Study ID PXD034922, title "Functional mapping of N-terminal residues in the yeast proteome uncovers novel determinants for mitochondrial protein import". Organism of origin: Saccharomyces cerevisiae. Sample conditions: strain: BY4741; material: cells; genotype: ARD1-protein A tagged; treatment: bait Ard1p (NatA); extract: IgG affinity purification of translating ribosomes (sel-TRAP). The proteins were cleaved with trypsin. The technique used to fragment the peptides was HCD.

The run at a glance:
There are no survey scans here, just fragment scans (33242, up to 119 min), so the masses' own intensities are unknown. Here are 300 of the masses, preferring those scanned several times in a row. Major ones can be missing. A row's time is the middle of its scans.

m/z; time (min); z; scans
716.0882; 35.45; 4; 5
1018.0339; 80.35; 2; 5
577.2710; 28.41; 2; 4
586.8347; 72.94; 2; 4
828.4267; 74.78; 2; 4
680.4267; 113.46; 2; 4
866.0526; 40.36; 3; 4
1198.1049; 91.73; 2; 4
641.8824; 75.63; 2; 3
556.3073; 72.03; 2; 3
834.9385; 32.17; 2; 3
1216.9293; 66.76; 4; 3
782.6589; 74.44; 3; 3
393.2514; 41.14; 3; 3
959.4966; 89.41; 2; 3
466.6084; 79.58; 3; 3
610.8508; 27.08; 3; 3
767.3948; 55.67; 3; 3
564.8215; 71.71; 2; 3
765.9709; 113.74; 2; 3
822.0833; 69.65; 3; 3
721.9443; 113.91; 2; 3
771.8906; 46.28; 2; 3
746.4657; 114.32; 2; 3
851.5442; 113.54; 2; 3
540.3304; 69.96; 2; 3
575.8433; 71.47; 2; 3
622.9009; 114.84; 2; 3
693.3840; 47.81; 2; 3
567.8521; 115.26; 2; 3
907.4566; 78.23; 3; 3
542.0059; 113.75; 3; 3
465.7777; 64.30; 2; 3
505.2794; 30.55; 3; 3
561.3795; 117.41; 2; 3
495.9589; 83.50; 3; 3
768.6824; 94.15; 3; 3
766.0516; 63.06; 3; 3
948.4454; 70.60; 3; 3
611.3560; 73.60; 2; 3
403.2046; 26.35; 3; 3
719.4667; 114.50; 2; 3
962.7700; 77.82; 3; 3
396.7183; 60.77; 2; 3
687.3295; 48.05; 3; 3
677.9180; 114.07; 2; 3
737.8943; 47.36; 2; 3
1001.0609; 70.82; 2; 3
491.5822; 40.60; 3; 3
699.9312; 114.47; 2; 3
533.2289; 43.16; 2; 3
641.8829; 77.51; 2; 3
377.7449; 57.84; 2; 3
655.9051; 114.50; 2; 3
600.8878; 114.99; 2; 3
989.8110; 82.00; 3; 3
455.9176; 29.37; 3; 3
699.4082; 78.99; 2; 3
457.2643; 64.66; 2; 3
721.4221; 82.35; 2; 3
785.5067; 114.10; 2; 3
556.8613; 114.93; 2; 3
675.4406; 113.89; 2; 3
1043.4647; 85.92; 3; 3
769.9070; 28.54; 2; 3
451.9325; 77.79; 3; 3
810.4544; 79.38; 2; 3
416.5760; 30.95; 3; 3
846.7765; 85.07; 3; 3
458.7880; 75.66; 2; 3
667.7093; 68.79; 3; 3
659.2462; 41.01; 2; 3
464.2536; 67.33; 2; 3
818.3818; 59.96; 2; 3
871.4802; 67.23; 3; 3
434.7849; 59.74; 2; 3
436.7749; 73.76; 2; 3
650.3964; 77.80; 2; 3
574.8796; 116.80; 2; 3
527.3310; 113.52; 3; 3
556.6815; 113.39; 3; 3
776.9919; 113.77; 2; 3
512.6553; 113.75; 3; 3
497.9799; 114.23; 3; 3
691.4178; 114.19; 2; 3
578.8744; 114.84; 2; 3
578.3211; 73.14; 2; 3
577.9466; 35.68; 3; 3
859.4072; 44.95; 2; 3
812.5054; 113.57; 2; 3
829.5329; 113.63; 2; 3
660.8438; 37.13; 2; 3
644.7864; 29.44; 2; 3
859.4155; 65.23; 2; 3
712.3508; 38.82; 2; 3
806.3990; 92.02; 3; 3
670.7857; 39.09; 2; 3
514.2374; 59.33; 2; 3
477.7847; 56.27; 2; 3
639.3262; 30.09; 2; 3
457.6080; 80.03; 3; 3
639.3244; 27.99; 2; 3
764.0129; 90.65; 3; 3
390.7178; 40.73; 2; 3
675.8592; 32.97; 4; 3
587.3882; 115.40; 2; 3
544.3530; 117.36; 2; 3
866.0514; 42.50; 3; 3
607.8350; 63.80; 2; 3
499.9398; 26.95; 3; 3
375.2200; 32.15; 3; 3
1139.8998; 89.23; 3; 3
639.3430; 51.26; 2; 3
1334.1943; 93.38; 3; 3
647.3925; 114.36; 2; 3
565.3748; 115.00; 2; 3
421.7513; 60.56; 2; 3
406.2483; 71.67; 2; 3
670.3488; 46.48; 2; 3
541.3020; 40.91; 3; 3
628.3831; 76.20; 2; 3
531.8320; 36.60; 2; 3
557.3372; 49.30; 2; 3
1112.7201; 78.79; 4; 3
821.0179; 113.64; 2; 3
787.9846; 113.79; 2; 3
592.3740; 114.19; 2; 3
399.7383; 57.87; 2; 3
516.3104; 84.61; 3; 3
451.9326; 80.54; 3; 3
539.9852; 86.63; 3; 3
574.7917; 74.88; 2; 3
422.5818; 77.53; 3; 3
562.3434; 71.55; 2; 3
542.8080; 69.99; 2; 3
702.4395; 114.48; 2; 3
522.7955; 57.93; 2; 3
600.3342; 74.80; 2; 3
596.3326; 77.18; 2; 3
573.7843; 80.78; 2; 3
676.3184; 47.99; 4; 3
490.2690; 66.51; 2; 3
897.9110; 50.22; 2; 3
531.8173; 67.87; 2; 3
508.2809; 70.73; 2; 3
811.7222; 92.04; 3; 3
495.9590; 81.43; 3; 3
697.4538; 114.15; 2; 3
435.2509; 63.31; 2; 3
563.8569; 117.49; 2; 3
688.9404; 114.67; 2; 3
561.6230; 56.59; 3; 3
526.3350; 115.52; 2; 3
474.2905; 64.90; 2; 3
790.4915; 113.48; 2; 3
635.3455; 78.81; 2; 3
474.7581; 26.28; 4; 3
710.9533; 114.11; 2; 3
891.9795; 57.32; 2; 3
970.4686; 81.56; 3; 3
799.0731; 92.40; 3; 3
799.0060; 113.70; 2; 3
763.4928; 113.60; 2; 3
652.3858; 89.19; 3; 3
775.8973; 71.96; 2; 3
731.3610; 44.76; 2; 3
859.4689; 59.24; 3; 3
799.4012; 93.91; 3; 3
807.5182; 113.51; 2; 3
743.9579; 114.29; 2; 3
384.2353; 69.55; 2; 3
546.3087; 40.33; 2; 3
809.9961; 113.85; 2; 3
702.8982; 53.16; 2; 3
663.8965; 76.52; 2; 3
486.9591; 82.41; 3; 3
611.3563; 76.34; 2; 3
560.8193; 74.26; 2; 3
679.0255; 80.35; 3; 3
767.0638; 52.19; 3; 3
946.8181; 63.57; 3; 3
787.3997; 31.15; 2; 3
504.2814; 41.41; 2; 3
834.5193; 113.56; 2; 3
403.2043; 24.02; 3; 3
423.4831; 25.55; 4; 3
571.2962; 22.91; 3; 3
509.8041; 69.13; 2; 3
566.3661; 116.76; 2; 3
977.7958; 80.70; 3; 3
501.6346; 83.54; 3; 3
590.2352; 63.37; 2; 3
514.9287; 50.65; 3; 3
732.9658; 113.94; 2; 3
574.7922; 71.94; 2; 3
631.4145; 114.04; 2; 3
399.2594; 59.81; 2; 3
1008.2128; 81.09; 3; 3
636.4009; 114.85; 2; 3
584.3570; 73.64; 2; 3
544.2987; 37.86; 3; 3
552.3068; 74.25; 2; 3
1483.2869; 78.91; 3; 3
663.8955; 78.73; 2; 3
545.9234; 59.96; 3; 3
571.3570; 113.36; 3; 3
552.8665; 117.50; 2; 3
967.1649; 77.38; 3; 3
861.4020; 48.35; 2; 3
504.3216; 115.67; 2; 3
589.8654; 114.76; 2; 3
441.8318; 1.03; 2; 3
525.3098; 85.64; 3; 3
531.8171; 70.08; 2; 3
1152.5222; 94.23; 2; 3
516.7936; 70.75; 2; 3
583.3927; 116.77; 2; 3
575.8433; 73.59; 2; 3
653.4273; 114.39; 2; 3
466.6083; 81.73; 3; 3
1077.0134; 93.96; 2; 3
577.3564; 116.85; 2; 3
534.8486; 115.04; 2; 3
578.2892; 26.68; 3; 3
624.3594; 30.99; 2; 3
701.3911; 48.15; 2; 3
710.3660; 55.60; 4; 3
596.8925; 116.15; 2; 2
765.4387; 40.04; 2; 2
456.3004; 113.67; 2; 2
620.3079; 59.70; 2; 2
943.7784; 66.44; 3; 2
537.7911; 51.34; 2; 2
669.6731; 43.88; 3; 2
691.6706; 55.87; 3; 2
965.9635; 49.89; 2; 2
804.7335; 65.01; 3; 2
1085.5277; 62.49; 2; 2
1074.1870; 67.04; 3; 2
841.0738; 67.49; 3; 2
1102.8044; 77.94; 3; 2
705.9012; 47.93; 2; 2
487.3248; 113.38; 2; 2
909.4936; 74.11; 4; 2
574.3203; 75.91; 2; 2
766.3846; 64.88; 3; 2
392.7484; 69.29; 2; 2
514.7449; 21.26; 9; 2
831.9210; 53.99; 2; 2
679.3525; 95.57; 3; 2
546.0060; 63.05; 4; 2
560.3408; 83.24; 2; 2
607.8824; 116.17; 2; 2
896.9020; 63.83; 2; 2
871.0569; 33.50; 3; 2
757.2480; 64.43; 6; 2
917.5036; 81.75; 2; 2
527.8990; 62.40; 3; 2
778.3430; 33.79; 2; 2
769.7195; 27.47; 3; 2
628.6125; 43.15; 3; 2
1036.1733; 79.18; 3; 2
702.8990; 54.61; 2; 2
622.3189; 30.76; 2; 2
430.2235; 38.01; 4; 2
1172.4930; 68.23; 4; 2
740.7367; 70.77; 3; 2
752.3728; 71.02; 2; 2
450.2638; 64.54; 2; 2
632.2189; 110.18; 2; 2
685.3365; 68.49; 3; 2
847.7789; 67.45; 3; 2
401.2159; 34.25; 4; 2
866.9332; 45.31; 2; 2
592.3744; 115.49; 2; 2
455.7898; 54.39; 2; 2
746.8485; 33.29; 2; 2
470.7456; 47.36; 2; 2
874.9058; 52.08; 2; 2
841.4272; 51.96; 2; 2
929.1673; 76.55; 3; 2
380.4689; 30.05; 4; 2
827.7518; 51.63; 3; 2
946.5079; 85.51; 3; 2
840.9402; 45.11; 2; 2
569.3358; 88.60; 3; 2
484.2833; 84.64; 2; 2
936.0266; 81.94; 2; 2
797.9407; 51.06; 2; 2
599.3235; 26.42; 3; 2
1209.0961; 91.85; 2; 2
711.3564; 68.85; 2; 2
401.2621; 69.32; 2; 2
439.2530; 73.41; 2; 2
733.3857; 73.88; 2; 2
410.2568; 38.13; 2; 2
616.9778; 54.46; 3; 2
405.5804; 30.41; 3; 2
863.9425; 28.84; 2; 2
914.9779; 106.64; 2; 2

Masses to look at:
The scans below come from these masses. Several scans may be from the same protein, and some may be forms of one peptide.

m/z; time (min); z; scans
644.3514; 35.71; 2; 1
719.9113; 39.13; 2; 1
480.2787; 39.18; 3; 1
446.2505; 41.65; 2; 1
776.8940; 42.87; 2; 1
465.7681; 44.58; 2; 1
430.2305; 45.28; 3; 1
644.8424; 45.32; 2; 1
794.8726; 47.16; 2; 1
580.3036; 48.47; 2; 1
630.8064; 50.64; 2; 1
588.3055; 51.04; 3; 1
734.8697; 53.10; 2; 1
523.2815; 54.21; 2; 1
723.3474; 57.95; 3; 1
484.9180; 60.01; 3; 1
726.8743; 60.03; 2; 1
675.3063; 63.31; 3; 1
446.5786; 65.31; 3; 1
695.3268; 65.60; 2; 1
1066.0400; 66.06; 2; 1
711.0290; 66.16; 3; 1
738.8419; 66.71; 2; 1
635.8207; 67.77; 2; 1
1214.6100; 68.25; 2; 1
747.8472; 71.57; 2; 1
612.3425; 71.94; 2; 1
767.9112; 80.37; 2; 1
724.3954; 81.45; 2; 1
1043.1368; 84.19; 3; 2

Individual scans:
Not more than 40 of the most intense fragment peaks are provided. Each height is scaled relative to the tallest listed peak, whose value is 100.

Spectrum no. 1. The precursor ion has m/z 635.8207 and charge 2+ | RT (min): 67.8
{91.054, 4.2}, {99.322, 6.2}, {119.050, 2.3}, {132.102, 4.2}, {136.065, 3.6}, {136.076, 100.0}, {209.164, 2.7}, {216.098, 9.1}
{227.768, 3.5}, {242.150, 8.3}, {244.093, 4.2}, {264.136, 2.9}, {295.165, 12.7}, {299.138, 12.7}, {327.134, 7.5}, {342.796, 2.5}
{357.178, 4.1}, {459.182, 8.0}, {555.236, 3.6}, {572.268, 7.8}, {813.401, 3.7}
Sequence: SQNEILQYYL (prob. 0.99)
Protein: N-terminal acetyltransferase A complex subunit NAT1 (NAT1, P12945)
Interpreted peaks: 132.10 y1, 136.08 imm. Y, 216.10 b2, 242.15 int(LQ), 244.09 int(NE), 295.17 y2, 299.14 int(YY-CO), 327.13 int(YY), 357.18 int(NEI), 459.18 b4, 555.24 b5-NH3, 572.27 b5, 813.40 b7

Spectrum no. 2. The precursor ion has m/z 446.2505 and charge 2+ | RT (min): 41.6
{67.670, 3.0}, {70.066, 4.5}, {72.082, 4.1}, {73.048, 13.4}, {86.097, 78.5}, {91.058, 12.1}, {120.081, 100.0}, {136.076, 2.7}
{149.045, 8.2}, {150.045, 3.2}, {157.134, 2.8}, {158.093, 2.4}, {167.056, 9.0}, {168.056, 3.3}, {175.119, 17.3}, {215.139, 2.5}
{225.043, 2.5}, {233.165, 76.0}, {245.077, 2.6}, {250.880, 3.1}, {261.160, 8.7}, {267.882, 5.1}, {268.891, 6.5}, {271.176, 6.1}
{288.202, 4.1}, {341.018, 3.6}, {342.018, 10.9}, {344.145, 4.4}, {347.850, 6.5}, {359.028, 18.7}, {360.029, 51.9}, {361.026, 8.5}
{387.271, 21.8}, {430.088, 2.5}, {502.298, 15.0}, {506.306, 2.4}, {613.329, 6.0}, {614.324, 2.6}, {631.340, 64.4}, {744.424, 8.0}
Sequence: FIEDVLR (prob. 0.99)
Protein: Myosin light chain 1 (MLC1, P53141)
Interpreted peaks: 72.08 imm. V, 86.10 imm. L/I, 120.08 imm. F, 158.09 y1-NH3, 175.12 y1, 233.17 a2, 245.08 int(ED), 261.16 b2, 271.18 y2-NH3, 288.20 y2, 344.15 int(EDV), 387.27 y3, 502.30 y4, 613.33 y5-H2O, 631.34 y5, 744.42 y6

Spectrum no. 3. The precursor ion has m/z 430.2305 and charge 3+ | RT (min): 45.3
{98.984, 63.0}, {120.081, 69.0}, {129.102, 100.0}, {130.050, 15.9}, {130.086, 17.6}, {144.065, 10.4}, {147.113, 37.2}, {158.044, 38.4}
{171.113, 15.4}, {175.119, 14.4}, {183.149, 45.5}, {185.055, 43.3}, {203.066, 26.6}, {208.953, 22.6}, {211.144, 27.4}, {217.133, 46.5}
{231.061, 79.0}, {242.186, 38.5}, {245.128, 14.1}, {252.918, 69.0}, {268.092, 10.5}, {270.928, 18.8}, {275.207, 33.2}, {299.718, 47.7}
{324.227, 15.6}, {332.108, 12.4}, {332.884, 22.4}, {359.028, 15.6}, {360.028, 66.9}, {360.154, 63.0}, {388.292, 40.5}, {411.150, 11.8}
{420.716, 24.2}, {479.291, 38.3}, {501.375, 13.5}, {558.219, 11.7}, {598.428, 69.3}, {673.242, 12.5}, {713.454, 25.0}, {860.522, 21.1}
Sequence: N(deam)DTPFDPILKK (prob. 0.98)
Protein: N-terminal acetyltransferase A complex subunit NAT1 (NAT1, P12945)
Interpreted peaks: 120.08 imm. F, 129.10 y1-H2O, 130.09 y1-NH3, 147.11 y1, 183.15 int(PI-CO), 203.07 a2, 211.14 int(PI), 217.13 int(PF-CO), 231.06 b2, 242.19 int(LK), 245.13 int(PF), 275.21 y2, 299.72 y5^2+, 324.23 int(PIL), 332.11 b3, 360.15 int(PFD), 388.29 y3, 411.15 b4-H2O, 479.29 y8^2+, 501.38 y4, 558.22 b5-H2O, 598.43 y5, 673.24 b6-H2O, 713.45 y6, 860.52 y7

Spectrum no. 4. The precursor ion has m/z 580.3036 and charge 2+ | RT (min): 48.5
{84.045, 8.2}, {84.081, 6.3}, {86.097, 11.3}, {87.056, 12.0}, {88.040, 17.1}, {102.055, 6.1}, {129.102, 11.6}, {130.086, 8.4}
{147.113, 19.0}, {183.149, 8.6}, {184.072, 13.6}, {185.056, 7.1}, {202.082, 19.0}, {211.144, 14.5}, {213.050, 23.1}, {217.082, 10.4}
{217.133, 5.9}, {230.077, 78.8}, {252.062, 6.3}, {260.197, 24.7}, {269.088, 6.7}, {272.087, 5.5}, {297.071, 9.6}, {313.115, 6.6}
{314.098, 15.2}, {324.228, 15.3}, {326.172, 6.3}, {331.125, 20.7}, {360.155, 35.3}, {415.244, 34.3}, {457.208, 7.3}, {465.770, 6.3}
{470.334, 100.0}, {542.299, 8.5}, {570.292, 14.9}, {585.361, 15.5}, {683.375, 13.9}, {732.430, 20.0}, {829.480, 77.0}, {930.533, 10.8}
Sequence: NDTPFDPILK (prob. 0.99)
Protein: N-terminal acetyltransferase A complex subunit NAT1 (NAT1, P12945)
Interpreted peaks: 84.08 imm. K-NH3, 86.10 imm. L/I, 87.06 a1, 88.04 imm. D, 129.10 y1-H2O, 130.09 y1-NH3, 147.11 y1, 183.15 int(PI-CO), 202.08 a2, 211.14 int(PI), 213.05 b2-NH3, 217.08 int(DT), 230.08 b2, 260.20 y2, 313.12 b3-H2O, 314.10 b3-NH3, 324.23 int(PIL), 326.17 int(DPI), 331.13 b3, 360.16 int(PFD), 415.24 y7^2+, 457.21 int(PFDP), 465.77 y8^2+, 470.33 y4, 570.29 int(PFDPI), 585.36 y5, 683.38 int(PFDPIL), 732.43 y6, 829.48 y7, 930.53 y8

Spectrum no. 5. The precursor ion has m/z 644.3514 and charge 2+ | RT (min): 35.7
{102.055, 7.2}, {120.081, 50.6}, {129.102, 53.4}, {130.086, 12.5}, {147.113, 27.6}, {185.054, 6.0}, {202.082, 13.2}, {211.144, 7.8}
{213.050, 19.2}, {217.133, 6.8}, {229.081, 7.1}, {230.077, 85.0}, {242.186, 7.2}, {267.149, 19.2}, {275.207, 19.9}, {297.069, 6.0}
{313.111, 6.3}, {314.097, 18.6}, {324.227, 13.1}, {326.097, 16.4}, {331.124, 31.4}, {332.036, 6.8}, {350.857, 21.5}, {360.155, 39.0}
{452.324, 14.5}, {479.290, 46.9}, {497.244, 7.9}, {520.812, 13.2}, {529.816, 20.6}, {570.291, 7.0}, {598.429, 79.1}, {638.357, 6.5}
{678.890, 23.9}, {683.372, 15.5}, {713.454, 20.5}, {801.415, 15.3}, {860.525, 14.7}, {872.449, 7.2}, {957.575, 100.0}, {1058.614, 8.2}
Relative to scan 3, this peptide measures about 0.98 Da lighter. Shared peaks include scan 3's y1, y2, y5, y6, y7 and y8^2+. Shifted by that mass: that scan's b2 to 230.08, b3 to 331.12.
Sequence: NDTPFDPILKK (prob. 0.99)
Protein: N-terminal acetyltransferase A complex subunit NAT1 (NAT1, P12945)
Interpreted peaks: 120.08 imm. F, 129.10 y1-H2O, 130.09 y1-NH3, 147.11 y1, 202.08 a2, 211.14 int(PI), 213.05 b2-NH3, 230.08 b2, 242.19 int(LK), 275.21 y2, 313.11 b3-H2O, 314.10 b3-NH3, 324.23 int(PIL), 331.12 b3, 360.16 int(PFD), 452.32 int(PILK), 479.29 y8^2+, 520.81 y9-H2O^2+, 529.82 y9^2+, 570.29 int(PFDPI), 598.43 y5, 683.37 int(PFDPIL), 713.45 y6, 860.53 y7, 957.58 y8, 1058.61 y9

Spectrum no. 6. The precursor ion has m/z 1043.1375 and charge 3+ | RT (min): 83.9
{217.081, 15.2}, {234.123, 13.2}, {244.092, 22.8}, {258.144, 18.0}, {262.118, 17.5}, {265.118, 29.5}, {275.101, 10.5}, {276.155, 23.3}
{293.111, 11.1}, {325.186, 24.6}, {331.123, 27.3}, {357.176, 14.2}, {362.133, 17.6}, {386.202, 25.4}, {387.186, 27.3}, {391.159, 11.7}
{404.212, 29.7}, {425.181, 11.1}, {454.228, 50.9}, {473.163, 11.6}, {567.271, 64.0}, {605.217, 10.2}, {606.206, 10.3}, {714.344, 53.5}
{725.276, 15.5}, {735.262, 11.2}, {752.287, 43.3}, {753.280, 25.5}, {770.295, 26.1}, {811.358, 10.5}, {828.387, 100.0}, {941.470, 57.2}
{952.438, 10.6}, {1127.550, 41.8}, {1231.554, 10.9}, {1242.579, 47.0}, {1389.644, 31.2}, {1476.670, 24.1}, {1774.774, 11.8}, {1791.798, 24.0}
Sequence: EYSENFPLNEISNNSFDWLNFYQEK (prob. 0.99)
Protein: N-terminal acetyltransferase A complex subunit NAT1 (NAT1, P12945)
Interpreted peaks: 217.08 int(SE), 234.12 int(NF-CO), 244.09 int(EN), 258.14 y2-H2O, 262.12 int(NF), 265.12 a2, 275.10 b2-H2O, 276.16 y2, 293.11 b2, 325.19 int(PLN), 331.12 int(SEN), 357.18 int(LNE), 362.13 b3-H2O, 386.20 y3-H2O, 387.19 y3-NH3, 391.16 int(ENF), 404.21 y3, 425.18 int(NFY), 454.23 int(PLNE), 567.27 y4, 605.22 b5-H2O, 606.21 b5-NH3, 714.34 y5, 752.29 b6-H2O, 770.30 b6, 811.36 y6-NH3, 828.39 y6, 941.47 y7, 1127.55 y8, 1242.58 y9, 1389.64 y10, 1476.67 y11, 1774.77 y14-NH3, 1791.80 y14

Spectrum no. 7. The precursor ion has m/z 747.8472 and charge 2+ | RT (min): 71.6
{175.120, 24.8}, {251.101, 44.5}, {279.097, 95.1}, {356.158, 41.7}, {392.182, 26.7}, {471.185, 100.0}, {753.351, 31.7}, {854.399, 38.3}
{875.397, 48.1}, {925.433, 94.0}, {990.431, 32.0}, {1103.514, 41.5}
Sequence: DYILDFEFNYR (prob. 0.99)
Protein: N-terminal acetyltransferase A complex subunit NAT1 (NAT1, P12945)
Interpreted peaks: 175.12 y1, 251.10 a2, 279.10 b2, 356.16 y5-NH3^2+, 392.18 b3, 875.40 y6, 990.43 y7, 1103.51 y8

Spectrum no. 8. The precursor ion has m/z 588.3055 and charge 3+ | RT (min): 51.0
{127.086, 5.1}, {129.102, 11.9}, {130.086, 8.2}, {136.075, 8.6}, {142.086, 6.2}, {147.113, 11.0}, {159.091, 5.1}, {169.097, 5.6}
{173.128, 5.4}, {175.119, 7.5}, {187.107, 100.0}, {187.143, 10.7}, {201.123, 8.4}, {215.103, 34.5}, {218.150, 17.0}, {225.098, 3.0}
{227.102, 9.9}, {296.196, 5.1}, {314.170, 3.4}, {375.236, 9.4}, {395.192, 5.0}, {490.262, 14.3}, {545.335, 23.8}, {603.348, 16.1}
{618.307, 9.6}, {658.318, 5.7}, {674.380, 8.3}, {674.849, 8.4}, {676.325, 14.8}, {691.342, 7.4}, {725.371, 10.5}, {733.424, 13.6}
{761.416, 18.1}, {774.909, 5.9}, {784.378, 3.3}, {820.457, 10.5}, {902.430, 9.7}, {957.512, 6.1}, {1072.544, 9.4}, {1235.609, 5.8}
Sequence: DVVTLYDHSPSAFLAK (prob. 0.99)
Protein: Protein PAM1 (PAM1, P37304)
Interpreted peaks: 129.10 y1-H2O, 130.09 y1-NH3, 136.08 imm. Y, 147.11 y1, 187.11 a2, 201.12 y2-NH3, 215.10 b2, 218.15 y2, 225.10 int(HS), 314.17 b3, 618.31 y11^2+, 674.85 y12^2+, 725.37 y13^2+, 733.42 y7, 774.91 y14^2+, 820.46 y8, 957.51 y9, 1072.54 y10, 1235.61 y11

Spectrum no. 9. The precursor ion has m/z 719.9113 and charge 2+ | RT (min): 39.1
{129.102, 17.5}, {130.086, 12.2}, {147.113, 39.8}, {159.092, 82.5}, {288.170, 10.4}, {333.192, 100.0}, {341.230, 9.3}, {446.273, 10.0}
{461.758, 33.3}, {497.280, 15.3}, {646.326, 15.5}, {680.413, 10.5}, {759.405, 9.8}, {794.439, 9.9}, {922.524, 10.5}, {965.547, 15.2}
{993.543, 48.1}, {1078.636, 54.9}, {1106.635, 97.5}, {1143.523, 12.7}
Sequence: RLAPELNQAIWK (prob. 0.99)
Protein: Large ribosomal subunit protein eL31A (RPL31A, P0C2H8) (or a close relative)
Interpreted peaks: 129.10 y1-H2O, 130.09 y1-NH3, 147.11 y1, 159.09 imm. W, 333.19 y2, 341.23 b3, 446.27 y3, 461.76 b8^2+, 497.28 b9^2+, 680.41 b6, 759.41 y6, 794.44 b7, 922.52 b8, 965.55 a9, 993.54 b9, 1078.64 a10, 1106.64 b10

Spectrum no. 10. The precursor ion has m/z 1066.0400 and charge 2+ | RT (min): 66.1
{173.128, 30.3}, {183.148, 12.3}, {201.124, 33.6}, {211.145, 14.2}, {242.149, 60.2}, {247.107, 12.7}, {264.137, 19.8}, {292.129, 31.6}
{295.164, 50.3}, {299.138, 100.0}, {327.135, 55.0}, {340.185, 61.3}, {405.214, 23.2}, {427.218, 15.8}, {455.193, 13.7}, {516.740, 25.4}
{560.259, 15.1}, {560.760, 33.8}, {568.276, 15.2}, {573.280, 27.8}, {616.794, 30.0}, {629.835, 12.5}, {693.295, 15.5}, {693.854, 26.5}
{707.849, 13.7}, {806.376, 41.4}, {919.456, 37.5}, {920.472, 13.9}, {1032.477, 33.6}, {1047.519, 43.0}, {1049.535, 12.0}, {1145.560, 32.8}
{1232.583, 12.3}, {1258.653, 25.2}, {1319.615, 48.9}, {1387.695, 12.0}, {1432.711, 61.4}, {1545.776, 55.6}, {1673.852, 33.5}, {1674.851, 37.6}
Compared with scan 1, the neutral mass is about 860.44 Da heavier. The peaks in common include scan 1's y2. Moved by the same mass: that scan's b4 to 1319.62 (b12 here), b5 to 1432.71 (b13 here), b7 to 1673.85 (b15 here).
Sequence: SLSPLEPHSQNEILQYYL (prob. 0.90)
Protein: N-terminal acetyltransferase A complex subunit NAT1 (NAT1, P12945)
Interpreted peaks: 173.13 a2, 201.12 b2, 295.16 y2, 340.19 int(PLE), 405.21 int(LQY), 427.22 int(SPLE), 455.19 int(QYY), 568.28 y4-H2O, 693.30 int(PHSQNE), 707.85 b13-H2O^2+, 1319.62 b12, 1432.71 b13, 1545.78 b14, 1673.85 b15, 1674.85 b15 isotope

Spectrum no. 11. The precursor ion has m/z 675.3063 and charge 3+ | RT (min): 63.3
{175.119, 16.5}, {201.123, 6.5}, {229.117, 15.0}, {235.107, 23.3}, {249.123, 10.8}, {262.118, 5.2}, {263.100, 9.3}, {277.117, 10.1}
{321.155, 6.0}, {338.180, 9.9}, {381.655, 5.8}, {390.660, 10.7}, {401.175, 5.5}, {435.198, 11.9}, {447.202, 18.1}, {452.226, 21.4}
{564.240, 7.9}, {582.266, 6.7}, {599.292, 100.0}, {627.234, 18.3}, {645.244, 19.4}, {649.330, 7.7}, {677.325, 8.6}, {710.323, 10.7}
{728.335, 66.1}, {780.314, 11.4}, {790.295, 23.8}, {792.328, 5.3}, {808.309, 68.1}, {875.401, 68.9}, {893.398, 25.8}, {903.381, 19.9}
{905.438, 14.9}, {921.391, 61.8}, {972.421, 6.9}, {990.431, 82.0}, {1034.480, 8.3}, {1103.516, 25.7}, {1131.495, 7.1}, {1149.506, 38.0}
Compared with scan 7, the neutral mass is about 529.22 Da heavier. The peaks in common include scan 7's y1, y6, y7 and y8. Shifted by that mass: scan 7's b2 to 808.31 (b6 here), b3 to 921.39 (b7 here).
Sequence: EDERDYILDFEFNYR (prob. 0.99)
Protein: N-terminal acetyltransferase A complex subunit NAT1 (NAT1, P12945)
Interpreted peaks: 175.12 y1, 201.12 int(LD-CO), 229.12 int(LD), 235.11 int(DF-CO), 249.12 int(FE-CO), 262.12 int(FN), 263.10 int(DF), 277.12 int(FE), 321.16 y2-NH3, 338.18 y2, 401.18 int(DER), 435.20 y3-NH3, 452.23 y3, 564.24 int(ERDY), 582.27 y4-NH3, 599.29 y4, 627.23 b5-H2O, 645.24 b5, 710.32 y5-H2O, 728.34 y5, 780.31 a6, 790.30 b6-H2O, 808.31 b6, 875.40 y6, 893.40 a7, 903.38 b7-H2O, 921.39 b7, 972.42 y7-H2O, 990.43 y7, 1034.48 b8, 1103.52 y8, 1131.50 b9-H2O, 1149.51 b9

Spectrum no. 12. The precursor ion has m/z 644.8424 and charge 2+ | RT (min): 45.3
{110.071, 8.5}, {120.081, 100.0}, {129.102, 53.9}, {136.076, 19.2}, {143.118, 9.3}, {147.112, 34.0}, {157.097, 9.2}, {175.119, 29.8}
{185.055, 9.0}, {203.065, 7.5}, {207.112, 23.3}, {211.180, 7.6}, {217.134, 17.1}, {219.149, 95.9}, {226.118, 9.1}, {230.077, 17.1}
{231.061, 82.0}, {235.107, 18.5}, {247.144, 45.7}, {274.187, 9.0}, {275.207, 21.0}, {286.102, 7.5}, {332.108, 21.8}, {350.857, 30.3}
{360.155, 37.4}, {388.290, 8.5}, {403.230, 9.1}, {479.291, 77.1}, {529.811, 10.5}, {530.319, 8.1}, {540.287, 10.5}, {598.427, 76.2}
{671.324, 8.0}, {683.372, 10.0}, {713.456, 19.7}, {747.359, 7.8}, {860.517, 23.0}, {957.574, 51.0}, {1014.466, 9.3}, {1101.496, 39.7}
The same neutral mass as scan 3, in a different charge state and at about the same time. The peaks in common include that scan's b3, y1, y2, y3, y5, y6, y7 and y8^2+.
Sequence: N(deam)DTPFDPILKK (prob. 0.95)
Protein: N-terminal acetyltransferase A complex subunit NAT1 (NAT1, P12945)
Interpreted peaks: 120.08 imm. F, 129.10 y1-H2O, 147.11 y1, 203.07 a2, 231.06 b2, 275.21 y2, 332.11 b3, 360.16 int(PFD), 388.29 y3, 479.29 y8^2+, 529.81 y9^2+, 598.43 y5, 683.37 int(PFDPIL), 713.46 y6, 860.52 y7, 957.57 y8, 1014.47 b9

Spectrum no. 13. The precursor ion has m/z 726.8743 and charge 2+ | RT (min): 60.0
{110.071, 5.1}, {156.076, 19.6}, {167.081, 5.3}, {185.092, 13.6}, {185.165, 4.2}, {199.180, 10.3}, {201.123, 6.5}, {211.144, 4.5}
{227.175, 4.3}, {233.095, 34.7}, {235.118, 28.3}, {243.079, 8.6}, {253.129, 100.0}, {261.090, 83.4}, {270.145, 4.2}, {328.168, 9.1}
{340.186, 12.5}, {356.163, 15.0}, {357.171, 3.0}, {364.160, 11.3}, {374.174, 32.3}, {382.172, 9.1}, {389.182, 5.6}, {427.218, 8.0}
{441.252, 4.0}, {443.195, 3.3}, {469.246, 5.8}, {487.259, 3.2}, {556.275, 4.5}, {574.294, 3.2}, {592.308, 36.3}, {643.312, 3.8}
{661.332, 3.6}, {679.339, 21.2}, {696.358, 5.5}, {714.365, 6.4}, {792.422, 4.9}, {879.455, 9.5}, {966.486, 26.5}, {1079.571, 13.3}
Sequence: EMIISSLSPLEPH (prob. 0.99)
Protein: N-terminal acetyltransferase A complex subunit NAT1 (NAT1, P12945)
Interpreted peaks: 110.07 imm. H, 156.08 y1, 167.08 int(SP-H2O), 185.09 int(SP), 199.18 int(II-CO), 201.12 int(IS), 211.14 int(PL), 227.18 int(II), 233.10 a2, 235.12 y2-H2O, 243.08 b2-H2O, 253.13 y2, 261.09 b2, 340.19 int(PLE), 356.16 b3-H2O, 364.16 y3-H2O, 374.17 b3, 382.17 y3, 427.22 int(SPLE), 469.25 b4-H2O, 487.26 b4, 556.28 b5-H2O, 574.29 b5, 592.31 y5, 643.31 b6-H2O, 679.34 y6, 792.42 y7, 879.46 y8, 966.49 y9, 1079.57 y10

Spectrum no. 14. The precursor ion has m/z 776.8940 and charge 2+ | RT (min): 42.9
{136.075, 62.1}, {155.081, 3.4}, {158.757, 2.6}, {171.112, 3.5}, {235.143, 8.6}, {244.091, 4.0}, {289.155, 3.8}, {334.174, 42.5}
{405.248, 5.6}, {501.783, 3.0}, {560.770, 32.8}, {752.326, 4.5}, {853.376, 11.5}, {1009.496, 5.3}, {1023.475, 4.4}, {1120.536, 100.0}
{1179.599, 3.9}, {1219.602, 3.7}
Sequence: IGYVPGLTNNEYGR (prob. 0.90)
Protein: Protein PAM1 (PAM1, P37304)
Interpreted peaks: 136.08 imm. Y, 155.08 int(PG), 171.11 b2, 244.09 int(NE), 334.17 b3, 560.77 y10^2+, 752.33 y6, 853.38 y7, 1023.48 y9, 1120.54 y10, 1219.60 y11

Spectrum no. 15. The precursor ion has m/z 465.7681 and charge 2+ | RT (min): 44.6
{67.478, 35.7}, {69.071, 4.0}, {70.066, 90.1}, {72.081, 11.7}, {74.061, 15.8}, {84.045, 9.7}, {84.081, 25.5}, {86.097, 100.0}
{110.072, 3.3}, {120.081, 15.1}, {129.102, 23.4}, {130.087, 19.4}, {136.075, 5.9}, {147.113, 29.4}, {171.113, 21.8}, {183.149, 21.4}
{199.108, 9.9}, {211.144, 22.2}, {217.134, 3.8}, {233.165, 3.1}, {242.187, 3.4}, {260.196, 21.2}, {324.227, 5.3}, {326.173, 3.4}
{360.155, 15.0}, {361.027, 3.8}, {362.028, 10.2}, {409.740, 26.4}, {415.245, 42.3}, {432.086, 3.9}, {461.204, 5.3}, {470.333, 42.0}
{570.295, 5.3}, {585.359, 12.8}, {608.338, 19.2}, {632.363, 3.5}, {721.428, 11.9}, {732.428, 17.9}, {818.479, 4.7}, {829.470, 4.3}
Relative to scan 4, the neutral mass is about 229.07 Da lighter. The peaks in common include scan 4's y1, y2, y4, y5, y6 and y7^2+.
Sequence: TPFDPILK (prob. 0.99)
Protein: N-terminal acetyltransferase A complex subunit NAT1 (NAT1, P12945)
Interpreted peaks: 70.07 imm. P, 74.06 a1, 84.08 imm. K-NH3, 86.10 imm. L/I, 120.08 imm. F, 129.10 y1-H2O, 130.09 y1-NH3, 147.11 y1, 171.11 a2, 183.15 int(PI-CO), 199.11 b2, 211.14 int(PI), 242.19 y2-H2O, 260.20 y2, 324.23 int(PIL), 326.17 int(DPI), 360.16 int(PFD), 415.25 y7^2+, 461.20 b4, 470.33 y4, 570.30 int(PFDPI), 585.36 y5, 732.43 y6

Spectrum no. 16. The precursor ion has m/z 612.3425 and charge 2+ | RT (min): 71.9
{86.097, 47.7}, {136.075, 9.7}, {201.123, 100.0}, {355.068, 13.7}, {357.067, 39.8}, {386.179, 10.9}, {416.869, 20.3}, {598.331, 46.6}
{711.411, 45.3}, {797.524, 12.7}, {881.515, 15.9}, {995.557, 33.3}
Sequence: DINGLLFLYR (prob. 0.90)
Protein: N-terminal acetyltransferase A complex subunit NAT1 (NAT1, P12945)
Interpreted peaks: 86.10 imm. L/I, 136.08 imm. Y, 201.12 a2, 598.33 y4, 711.41 y5, 881.52 y7, 995.56 y8

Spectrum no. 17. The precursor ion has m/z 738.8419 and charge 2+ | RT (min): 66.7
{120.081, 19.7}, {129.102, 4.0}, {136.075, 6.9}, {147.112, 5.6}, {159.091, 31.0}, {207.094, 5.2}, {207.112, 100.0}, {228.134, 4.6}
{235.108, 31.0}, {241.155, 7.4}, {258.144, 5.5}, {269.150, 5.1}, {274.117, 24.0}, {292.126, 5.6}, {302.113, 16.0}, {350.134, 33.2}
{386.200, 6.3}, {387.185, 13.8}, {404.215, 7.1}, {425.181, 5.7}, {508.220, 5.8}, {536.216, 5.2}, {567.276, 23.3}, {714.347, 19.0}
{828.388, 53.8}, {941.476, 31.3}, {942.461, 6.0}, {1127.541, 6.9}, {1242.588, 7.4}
Relative to scan 6, this peptide measures about 1650.72 Da lighter. Recurring here: scan 6's y3, y4, y5, y6, y7, y8 and y9.
Sequence: SFDWLNFYQEK (prob. 0.99)
Protein: N-terminal acetyltransferase A complex subunit NAT1 (NAT1, P12945)
Interpreted peaks: 120.08 imm. F, 129.10 y1-H2O, 136.08 imm. Y, 147.11 y1, 159.09 imm. W, 207.11 a2, 228.13 int(LN), 235.11 b2, 258.14 y2-H2O, 274.12 int(DW-CO), 302.11 int(DW), 350.13 b3, 386.20 y3-H2O, 387.19 y3-NH3, 404.22 y3, 425.18 int(NFY), 508.22 a4, 536.22 b4, 567.28 y4, 714.35 y5, 828.39 y6, 941.48 y7, 1127.54 y8, 1242.59 y9

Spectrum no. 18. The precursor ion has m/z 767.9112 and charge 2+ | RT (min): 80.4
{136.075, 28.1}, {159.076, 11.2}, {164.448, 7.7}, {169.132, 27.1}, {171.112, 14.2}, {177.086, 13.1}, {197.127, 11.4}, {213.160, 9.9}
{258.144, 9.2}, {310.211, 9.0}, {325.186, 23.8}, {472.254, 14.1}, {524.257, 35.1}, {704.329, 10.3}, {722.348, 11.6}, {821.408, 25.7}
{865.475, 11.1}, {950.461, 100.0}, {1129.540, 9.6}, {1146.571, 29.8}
Sequence: NPLFSYVEPVLVAS (prob. 0.99)
Protein: Large ribosomal subunit protein eL31A (RPL31A, P0C2H8) (or a close relative)
Interpreted peaks: 136.08 imm. Y, 159.08 y2-H2O, 169.13 int(PV-CO), 171.11 int(VA), 177.09 y2, 197.13 int(PV), 213.16 int(VL), 258.14 y3-H2O, 310.21 int(PVL), 325.19 b3, 472.25 b4, 722.35 b6, 950.46 b8, 1146.57 b10

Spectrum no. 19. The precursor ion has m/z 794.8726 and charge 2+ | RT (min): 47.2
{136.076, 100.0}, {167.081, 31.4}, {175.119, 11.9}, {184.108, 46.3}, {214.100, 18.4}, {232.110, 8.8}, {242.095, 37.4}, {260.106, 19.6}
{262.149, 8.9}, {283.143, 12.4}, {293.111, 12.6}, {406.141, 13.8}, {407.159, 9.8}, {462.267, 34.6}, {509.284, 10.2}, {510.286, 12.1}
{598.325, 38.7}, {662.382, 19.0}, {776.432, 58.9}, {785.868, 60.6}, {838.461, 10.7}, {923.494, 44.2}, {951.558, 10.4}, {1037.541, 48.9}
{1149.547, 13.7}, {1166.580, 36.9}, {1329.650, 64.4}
Sequence: QMYENFNSLSLSR (prob. 0.99)
Protein: ATP-dependent RNA helicase DRS1 (DRS1, P32892)
Interpreted peaks: 136.08 imm. Y, 175.12 y1, 232.11 a2, 242.10 b2-H2O, 260.11 b2, 262.15 y2, 293.11 int(YE), 406.14 b3-NH3, 407.16 int(YEN), 462.27 y4, 662.38 y6, 776.43 y7, 785.87 p-H2O^2+, 923.49 y8, 1037.54 y9, 1149.55 y10-NH3, 1166.58 y10, 1329.65 y11

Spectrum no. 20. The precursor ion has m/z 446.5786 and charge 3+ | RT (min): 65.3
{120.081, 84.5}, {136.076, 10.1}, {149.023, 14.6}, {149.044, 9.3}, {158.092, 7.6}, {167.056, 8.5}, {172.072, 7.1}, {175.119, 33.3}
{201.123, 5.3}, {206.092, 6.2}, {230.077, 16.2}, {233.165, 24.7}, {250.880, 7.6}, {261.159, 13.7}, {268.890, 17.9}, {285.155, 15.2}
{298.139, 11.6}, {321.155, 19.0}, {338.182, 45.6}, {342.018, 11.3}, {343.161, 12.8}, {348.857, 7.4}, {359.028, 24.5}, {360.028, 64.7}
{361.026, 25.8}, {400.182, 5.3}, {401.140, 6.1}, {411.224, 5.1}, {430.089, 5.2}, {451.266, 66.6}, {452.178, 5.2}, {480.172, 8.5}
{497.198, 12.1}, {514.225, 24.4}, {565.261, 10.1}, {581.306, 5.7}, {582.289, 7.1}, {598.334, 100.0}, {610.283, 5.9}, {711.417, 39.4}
Sequence: NDINGLLFLYR (prob. 0.99)
Protein: N-terminal acetyltransferase A complex subunit NAT1 (NAT1, P12945)
Interpreted peaks: 120.08 imm. F, 136.08 imm. Y, 158.09 y1-NH3, 172.07 int(NG), 175.12 y1, 230.08 b2, 233.17 int(LF-CO), 261.16 int(LF), 285.16 int(ING), 321.16 y2-NH3, 338.18 y2, 343.16 b3, 400.18 int(DING), 451.27 y3, 497.20 b5-NH3, 514.23 b5, 581.31 y4-NH3, 598.33 y4, 610.28 b6-NH3, 711.42 y5

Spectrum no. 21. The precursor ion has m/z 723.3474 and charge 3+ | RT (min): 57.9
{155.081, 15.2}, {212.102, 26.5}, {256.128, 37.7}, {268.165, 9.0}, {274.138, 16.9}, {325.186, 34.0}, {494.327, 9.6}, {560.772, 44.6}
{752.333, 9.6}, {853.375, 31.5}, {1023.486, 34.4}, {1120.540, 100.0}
Compared with scan 14, this peptide measures about 615.25 Da heavier. Shared peaks include scan 14's y6, y7, y9, y10 and y10^2+.
Sequence: SSVMPNIGYVPGLTNNEYGR (prob. 0.90)
Protein: Protein PAM1 (PAM1, P37304)
Interpreted peaks: 155.08 int(PG), 212.10 int(PN), 256.13 b3-H2O, 268.17 int(PGL), 274.14 b3, 325.19 int(PNI), 560.77 y10^2+, 752.33 y6, 853.38 y7, 1023.49 y9, 1120.54 y10

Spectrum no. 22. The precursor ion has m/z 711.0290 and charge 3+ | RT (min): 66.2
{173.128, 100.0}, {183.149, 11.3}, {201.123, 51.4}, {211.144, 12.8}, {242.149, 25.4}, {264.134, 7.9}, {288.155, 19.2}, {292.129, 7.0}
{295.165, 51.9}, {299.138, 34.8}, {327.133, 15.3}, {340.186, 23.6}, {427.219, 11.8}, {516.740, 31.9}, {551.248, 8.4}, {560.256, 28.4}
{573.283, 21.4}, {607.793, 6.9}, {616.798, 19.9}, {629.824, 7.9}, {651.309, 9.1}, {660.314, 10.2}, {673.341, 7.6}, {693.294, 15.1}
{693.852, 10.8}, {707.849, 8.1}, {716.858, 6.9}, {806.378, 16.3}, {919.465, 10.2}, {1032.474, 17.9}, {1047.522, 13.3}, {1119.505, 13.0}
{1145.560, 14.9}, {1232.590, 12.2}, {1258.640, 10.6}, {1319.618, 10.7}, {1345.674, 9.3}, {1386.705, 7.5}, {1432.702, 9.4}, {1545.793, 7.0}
Same neutral mass as scan 10, in a different charge state and at about the same time. The peaks in common include that scan's b2, b12, b13, b14 and y2.
Sequence: SLSPLEPHSQNEILQYYL (prob. 0.90)
Protein: N-terminal acetyltransferase A complex subunit NAT1 (NAT1, P12945)
Interpreted peaks: 173.13 a2, 201.12 b2, 288.16 b3, 295.17 y2, 340.19 int(PLE), 427.22 int(SPLE), 651.31 b12-H2O^2+, 660.31 b12^2+, 693.29 int(PHSQNE), 707.85 b13-H2O^2+, 716.86 b13^2+, 1319.62 b12, 1432.70 b13, 1545.79 b14

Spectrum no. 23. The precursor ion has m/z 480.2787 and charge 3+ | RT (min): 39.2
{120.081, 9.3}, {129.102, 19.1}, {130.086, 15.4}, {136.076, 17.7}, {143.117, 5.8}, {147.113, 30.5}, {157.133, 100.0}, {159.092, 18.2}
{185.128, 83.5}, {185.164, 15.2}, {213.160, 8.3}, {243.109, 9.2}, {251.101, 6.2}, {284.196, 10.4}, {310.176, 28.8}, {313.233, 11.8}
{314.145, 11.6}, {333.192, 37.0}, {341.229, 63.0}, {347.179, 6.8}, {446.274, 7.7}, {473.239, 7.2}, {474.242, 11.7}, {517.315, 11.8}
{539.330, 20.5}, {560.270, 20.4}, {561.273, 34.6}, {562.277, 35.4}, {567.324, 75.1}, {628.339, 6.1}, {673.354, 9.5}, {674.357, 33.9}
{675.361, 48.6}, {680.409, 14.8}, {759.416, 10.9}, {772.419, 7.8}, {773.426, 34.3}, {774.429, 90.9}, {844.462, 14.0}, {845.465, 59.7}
Same neutral mass as scan 9, at another charge and at about the same time. The peaks in common include that scan's b3, b6, y1, y2, y3 and y6.
Sequence: RLAPELNQAIWK (prob. 0.99)
Protein: Large ribosomal subunit protein eL31A (RPL31A, P0C2H8) (or a close relative)
Interpreted peaks: 129.10 y1-H2O, 130.09 y1-NH3, 147.11 y1, 159.09 imm. W, 313.23 a3, 314.15 int(NQA), 333.19 y2, 341.23 b3, 446.27 y3, 517.32 y4, 539.33 a5, 567.32 b5, 628.34 y5-NH3, 680.41 b6, 759.42 y6

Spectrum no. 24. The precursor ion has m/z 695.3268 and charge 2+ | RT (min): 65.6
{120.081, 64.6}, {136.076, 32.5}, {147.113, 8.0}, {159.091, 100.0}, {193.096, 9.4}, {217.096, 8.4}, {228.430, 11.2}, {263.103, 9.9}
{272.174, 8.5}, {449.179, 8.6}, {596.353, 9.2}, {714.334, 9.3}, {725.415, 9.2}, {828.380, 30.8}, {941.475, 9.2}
Compared with scan 17, this peptide measures about 87.03 Da lighter. Shared peaks include that scan's y1, y5, y6 and y7. Moved by the same mass: that scan's b3 to 263.10 (b2 here), b4 to 449.18 (b3 here).
Sequence: FDWLNFYQEK (prob. 0.99)
Protein: N-terminal acetyltransferase A complex subunit NAT1 (NAT1, P12945)
Interpreted peaks: 120.08 imm. F, 136.08 imm. Y, 147.11 y1, 159.09 imm. W, 263.10 b2, 449.18 b3, 714.33 y5, 828.38 y6, 941.48 y7

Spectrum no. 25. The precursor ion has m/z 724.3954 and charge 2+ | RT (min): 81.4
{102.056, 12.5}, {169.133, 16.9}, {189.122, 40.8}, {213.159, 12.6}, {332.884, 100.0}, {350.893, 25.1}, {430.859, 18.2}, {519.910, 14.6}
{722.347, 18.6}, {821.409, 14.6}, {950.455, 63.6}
Sequence: NPLFSYVEPVLVA (prob. 0.90)
Protein: Large ribosomal subunit protein eL31A (RPL31A, P0C2H8) (or a close relative)
Interpreted peaks: 102.06 imm. E, 189.12 y2, 213.16 int(VL), 722.35 b6, 821.41 b7, 950.46 b8

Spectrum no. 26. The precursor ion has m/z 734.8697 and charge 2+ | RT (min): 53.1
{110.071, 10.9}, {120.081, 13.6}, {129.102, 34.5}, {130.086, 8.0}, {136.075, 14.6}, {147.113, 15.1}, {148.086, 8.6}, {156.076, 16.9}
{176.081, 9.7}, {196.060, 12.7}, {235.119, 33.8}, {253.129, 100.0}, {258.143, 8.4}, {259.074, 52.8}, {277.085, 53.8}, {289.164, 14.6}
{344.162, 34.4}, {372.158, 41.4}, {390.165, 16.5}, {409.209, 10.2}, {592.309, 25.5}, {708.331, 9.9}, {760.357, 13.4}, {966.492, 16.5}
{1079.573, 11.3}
Compared with scan 13, the neutral mass is about 15.99 Da heavier. Shared peaks include scan 13's y1, y2, y5, y9 and y10. Moved by the same mass: that scan's b2 to 277.09, b3 to 390.17.
Sequence: EM(ox)IISSLSPLEPH (prob. 0.99)
Protein: N-terminal acetyltransferase A complex subunit NAT1 (NAT1, P12945)
Interpreted peaks: 110.07 imm. H, 156.08 y1, 235.12 y2-H2O, 253.13 y2, 259.07 b2-H2O, 277.09 b2, 372.16 b3-H2O, 390.17 b3, 592.31 y5, 966.49 y9, 1079.57 y10

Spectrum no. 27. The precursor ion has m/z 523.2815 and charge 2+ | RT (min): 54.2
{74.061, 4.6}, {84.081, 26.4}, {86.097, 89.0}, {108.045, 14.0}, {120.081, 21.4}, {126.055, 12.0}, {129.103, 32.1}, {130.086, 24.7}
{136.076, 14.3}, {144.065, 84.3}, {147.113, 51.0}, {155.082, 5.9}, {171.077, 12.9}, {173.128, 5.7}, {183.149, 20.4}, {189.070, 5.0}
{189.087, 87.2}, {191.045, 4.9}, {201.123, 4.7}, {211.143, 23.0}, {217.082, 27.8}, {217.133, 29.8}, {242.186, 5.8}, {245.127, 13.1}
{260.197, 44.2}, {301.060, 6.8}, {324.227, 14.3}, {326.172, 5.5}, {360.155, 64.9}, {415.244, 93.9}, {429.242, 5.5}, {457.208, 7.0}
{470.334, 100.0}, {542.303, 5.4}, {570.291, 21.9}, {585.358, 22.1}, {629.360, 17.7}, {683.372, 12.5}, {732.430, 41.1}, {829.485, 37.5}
Relative to scan 4, the neutral mass is about 114.04 Da lighter. Recurring here: scan 4's y1, y2, y4, y5, y6, y7 and y7^2+. Moved by the same mass: scan 4's b3 to 217.08 (b2 here).
Sequence: DTPFDPILK (prob. 0.99)
Protein: N-terminal acetyltransferase A complex subunit NAT1 (NAT1, P12945)
Interpreted peaks: 74.06 imm. T, 84.08 imm. K-NH3, 86.10 imm. L/I, 120.08 imm. F, 129.10 y1-H2O, 130.09 y1-NH3, 147.11 y1, 183.15 int(PI-CO), 189.09 a2, 211.14 int(PI), 217.08 b2, 217.13 int(PF-CO), 242.19 y2-H2O, 245.13 int(PF), 260.20 y2, 324.23 int(PIL), 326.17 int(DPI), 360.16 int(PFD), 415.24 y7^2+, 457.21 int(PFDP), 470.33 y4, 570.29 int(PFDPI), 585.36 y5, 683.37 int(PFDPIL), 732.43 y6, 829.49 y7

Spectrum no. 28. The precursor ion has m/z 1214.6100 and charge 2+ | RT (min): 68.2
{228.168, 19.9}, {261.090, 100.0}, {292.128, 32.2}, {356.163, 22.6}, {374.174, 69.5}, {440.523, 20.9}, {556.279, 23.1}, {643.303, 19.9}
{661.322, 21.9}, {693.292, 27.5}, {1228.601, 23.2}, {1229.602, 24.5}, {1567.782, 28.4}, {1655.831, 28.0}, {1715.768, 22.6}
Compared with scan 13, this peptide measures about 975.47 Da heavier. The peaks in common include scan 13's b2 and b3. Moved by the same mass: scan 13's y2 to 1228.60 (y10 here), y5 to 1567.78 (y13 here).
Sequence: EMIISSLSPLEPHSQNEILQY (prob. 0.90)
Protein: N-terminal acetyltransferase A complex subunit NAT1 (NAT1, P12945)
Interpreted peaks: 261.09 b2, 292.13 y2-H2O, 356.16 b3-H2O, 374.17 b3, 556.28 b5-H2O, 643.30 b6-H2O, 661.32 b6, 693.29 int(PHSQNE), 1228.60 y10, 1229.60 y10 isotope, 1567.78 y13

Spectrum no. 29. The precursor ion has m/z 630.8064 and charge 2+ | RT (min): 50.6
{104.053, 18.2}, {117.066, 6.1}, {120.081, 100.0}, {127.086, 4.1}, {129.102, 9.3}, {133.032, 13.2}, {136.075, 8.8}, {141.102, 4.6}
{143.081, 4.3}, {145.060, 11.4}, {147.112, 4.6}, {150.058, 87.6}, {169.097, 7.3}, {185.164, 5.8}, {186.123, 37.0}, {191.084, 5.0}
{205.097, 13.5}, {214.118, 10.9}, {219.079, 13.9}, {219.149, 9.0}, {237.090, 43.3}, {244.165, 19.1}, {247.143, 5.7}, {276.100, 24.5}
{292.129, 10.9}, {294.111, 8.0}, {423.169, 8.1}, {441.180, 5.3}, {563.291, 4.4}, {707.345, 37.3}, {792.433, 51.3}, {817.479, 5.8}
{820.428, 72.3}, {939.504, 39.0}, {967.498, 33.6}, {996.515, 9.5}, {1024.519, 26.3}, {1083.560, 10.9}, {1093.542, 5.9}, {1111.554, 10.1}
Sequence: RFGTTSGLFGSM (prob. 0.99)
Protein: N-terminal acetyltransferase A complex subunit NAT1 (NAT1, P12945)
Interpreted peaks: 104.05 imm. M, 117.07 int(SG-CO), 120.08 imm. F, 145.06 int(SG), 150.06 y1, 205.10 int(FG), 219.08 y2-H2O, 237.09 y2, 276.10 y3-H2O, 292.13 int(FGS), 294.11 y3, 423.17 y4-H2O, 441.18 y4, 563.29 b5, 707.35 b7, 792.43 a8, 820.43 b8, 939.50 a9, 967.50 b9, 1024.52 b10, 1083.56 a11, 1093.54 b11-H2O, 1111.55 b11

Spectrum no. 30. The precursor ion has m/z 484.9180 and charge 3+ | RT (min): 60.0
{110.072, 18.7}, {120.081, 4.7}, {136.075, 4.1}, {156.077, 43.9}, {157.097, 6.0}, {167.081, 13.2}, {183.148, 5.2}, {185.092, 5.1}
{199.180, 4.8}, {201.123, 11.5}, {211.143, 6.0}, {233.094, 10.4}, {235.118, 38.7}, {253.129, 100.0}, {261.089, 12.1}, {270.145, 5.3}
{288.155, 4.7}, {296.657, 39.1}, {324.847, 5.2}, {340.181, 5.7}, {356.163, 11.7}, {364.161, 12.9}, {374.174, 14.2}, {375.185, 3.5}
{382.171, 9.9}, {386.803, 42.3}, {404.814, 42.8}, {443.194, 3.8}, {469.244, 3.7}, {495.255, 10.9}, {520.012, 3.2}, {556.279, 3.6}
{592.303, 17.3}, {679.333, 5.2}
Same neutral mass as scan 13, in a different charge state and at about the same time. The peaks in common include scan 13's b2, b3, y1, y2, y3, y5 and y6.
Sequence: EMIISSLSPLEPH (prob. 0.99)
Protein: N-terminal acetyltransferase A complex subunit NAT1 (NAT1, P12945)
Interpreted peaks: 110.07 imm. H, 156.08 y1, 157.10 int(SP-CO), 167.08 int(SP-H2O), 183.15 int(PL-CO), 185.09 int(SP), 201.12 int(IS), 211.14 int(PL), 233.09 a2, 235.12 y2-H2O, 253.13 y2, 261.09 b2, 270.15 int(ISS-H2O), 288.16 int(ISS), 296.66 y5^2+, 356.16 b3-H2O, 364.16 y3-H2O, 374.17 b3, 375.19 int(SSLS), 382.17 y3, 469.24 b4-H2O, 495.26 y4, 556.28 b5-H2O, 592.30 y5, 679.33 y6

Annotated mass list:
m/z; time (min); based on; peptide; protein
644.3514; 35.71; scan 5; NDTPFDPILKK; NAT1
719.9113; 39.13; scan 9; RLAPELNQAIWK; RPL31A (or a close relative)
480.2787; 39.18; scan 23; RLAPELNQAIWK; RPL31A (or a close relative)
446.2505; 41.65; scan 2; FIEDVLR; MLC1
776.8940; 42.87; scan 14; IGYVPGLTNNEYGR; PAM1
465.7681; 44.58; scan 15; TPFDPILK; NAT1
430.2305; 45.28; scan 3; N(deam)DTPFDPILKK; NAT1
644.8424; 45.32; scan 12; N(deam)DTPFDPILKK; NAT1
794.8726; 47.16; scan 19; QMYENFNSLSLSR; DRS1
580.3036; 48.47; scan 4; NDTPFDPILK; NAT1
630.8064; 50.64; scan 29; RFGTTSGLFGSM; NAT1
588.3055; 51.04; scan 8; DVVTLYDHSPSAFLAK; PAM1
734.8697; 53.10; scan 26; EM(ox)IISSLSPLEPH; NAT1
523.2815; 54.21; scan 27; DTPFDPILK; NAT1
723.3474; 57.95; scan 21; SSVMPNIGYVPGLTNNEYGR; PAM1
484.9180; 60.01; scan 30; EMIISSLSPLEPH; NAT1
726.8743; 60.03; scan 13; EMIISSLSPLEPH; NAT1
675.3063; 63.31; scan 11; EDERDYILDFEFNYR; NAT1
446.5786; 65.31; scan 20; NDINGLLFLYR; NAT1
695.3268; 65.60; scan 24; FDWLNFYQEK; NAT1
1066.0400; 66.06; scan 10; SLSPLEPHSQNEILQYYL; NAT1
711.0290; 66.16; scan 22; SLSPLEPHSQNEILQYYL; NAT1
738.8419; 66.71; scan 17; SFDWLNFYQEK; NAT1
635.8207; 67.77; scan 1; SQNEILQYYL; NAT1
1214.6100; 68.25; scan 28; EMIISSLSPLEPHSQNEILQY; NAT1
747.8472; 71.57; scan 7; DYILDFEFNYR; NAT1
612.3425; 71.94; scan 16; DINGLLFLYR; NAT1
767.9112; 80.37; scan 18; NPLFSYVEPVLVAS; RPL31A (or a close relative)
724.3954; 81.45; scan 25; NPLFSYVEPVLVA; RPL31A (or a close relative)
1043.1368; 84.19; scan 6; EYSENFPLNEISNNSFDWLNFYQEK; NAT1

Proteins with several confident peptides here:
- Scans 1, 3, 4, 5, 6, 7, 10, 11, 12, 13, 15, 16, 17, 20, 22, 24, 26, 27, 28, 29 and 30: 16 peptides of N-terminal acetyltransferase A complex subunit NAT1 (NAT1, P12945). These scans cover residues 709-723, 740-751, 761-771, 780-804, 808-818 and 832-854 of its 854 residues.
- Scans 8, 14 and 21: 3 peptides of Protein PAM1 (PAM1, P37304). These scans cover residues 198-213 and 624-643 of its 830 residues.
- Scans 9, 18, 23 and 25: 3 peptides of Large ribosomal subunit protein eL31A (RPL31A, P0C2H8). These scans cover residues 50-61 and 87-100 of its 113 residues. Each could also come from a close relative.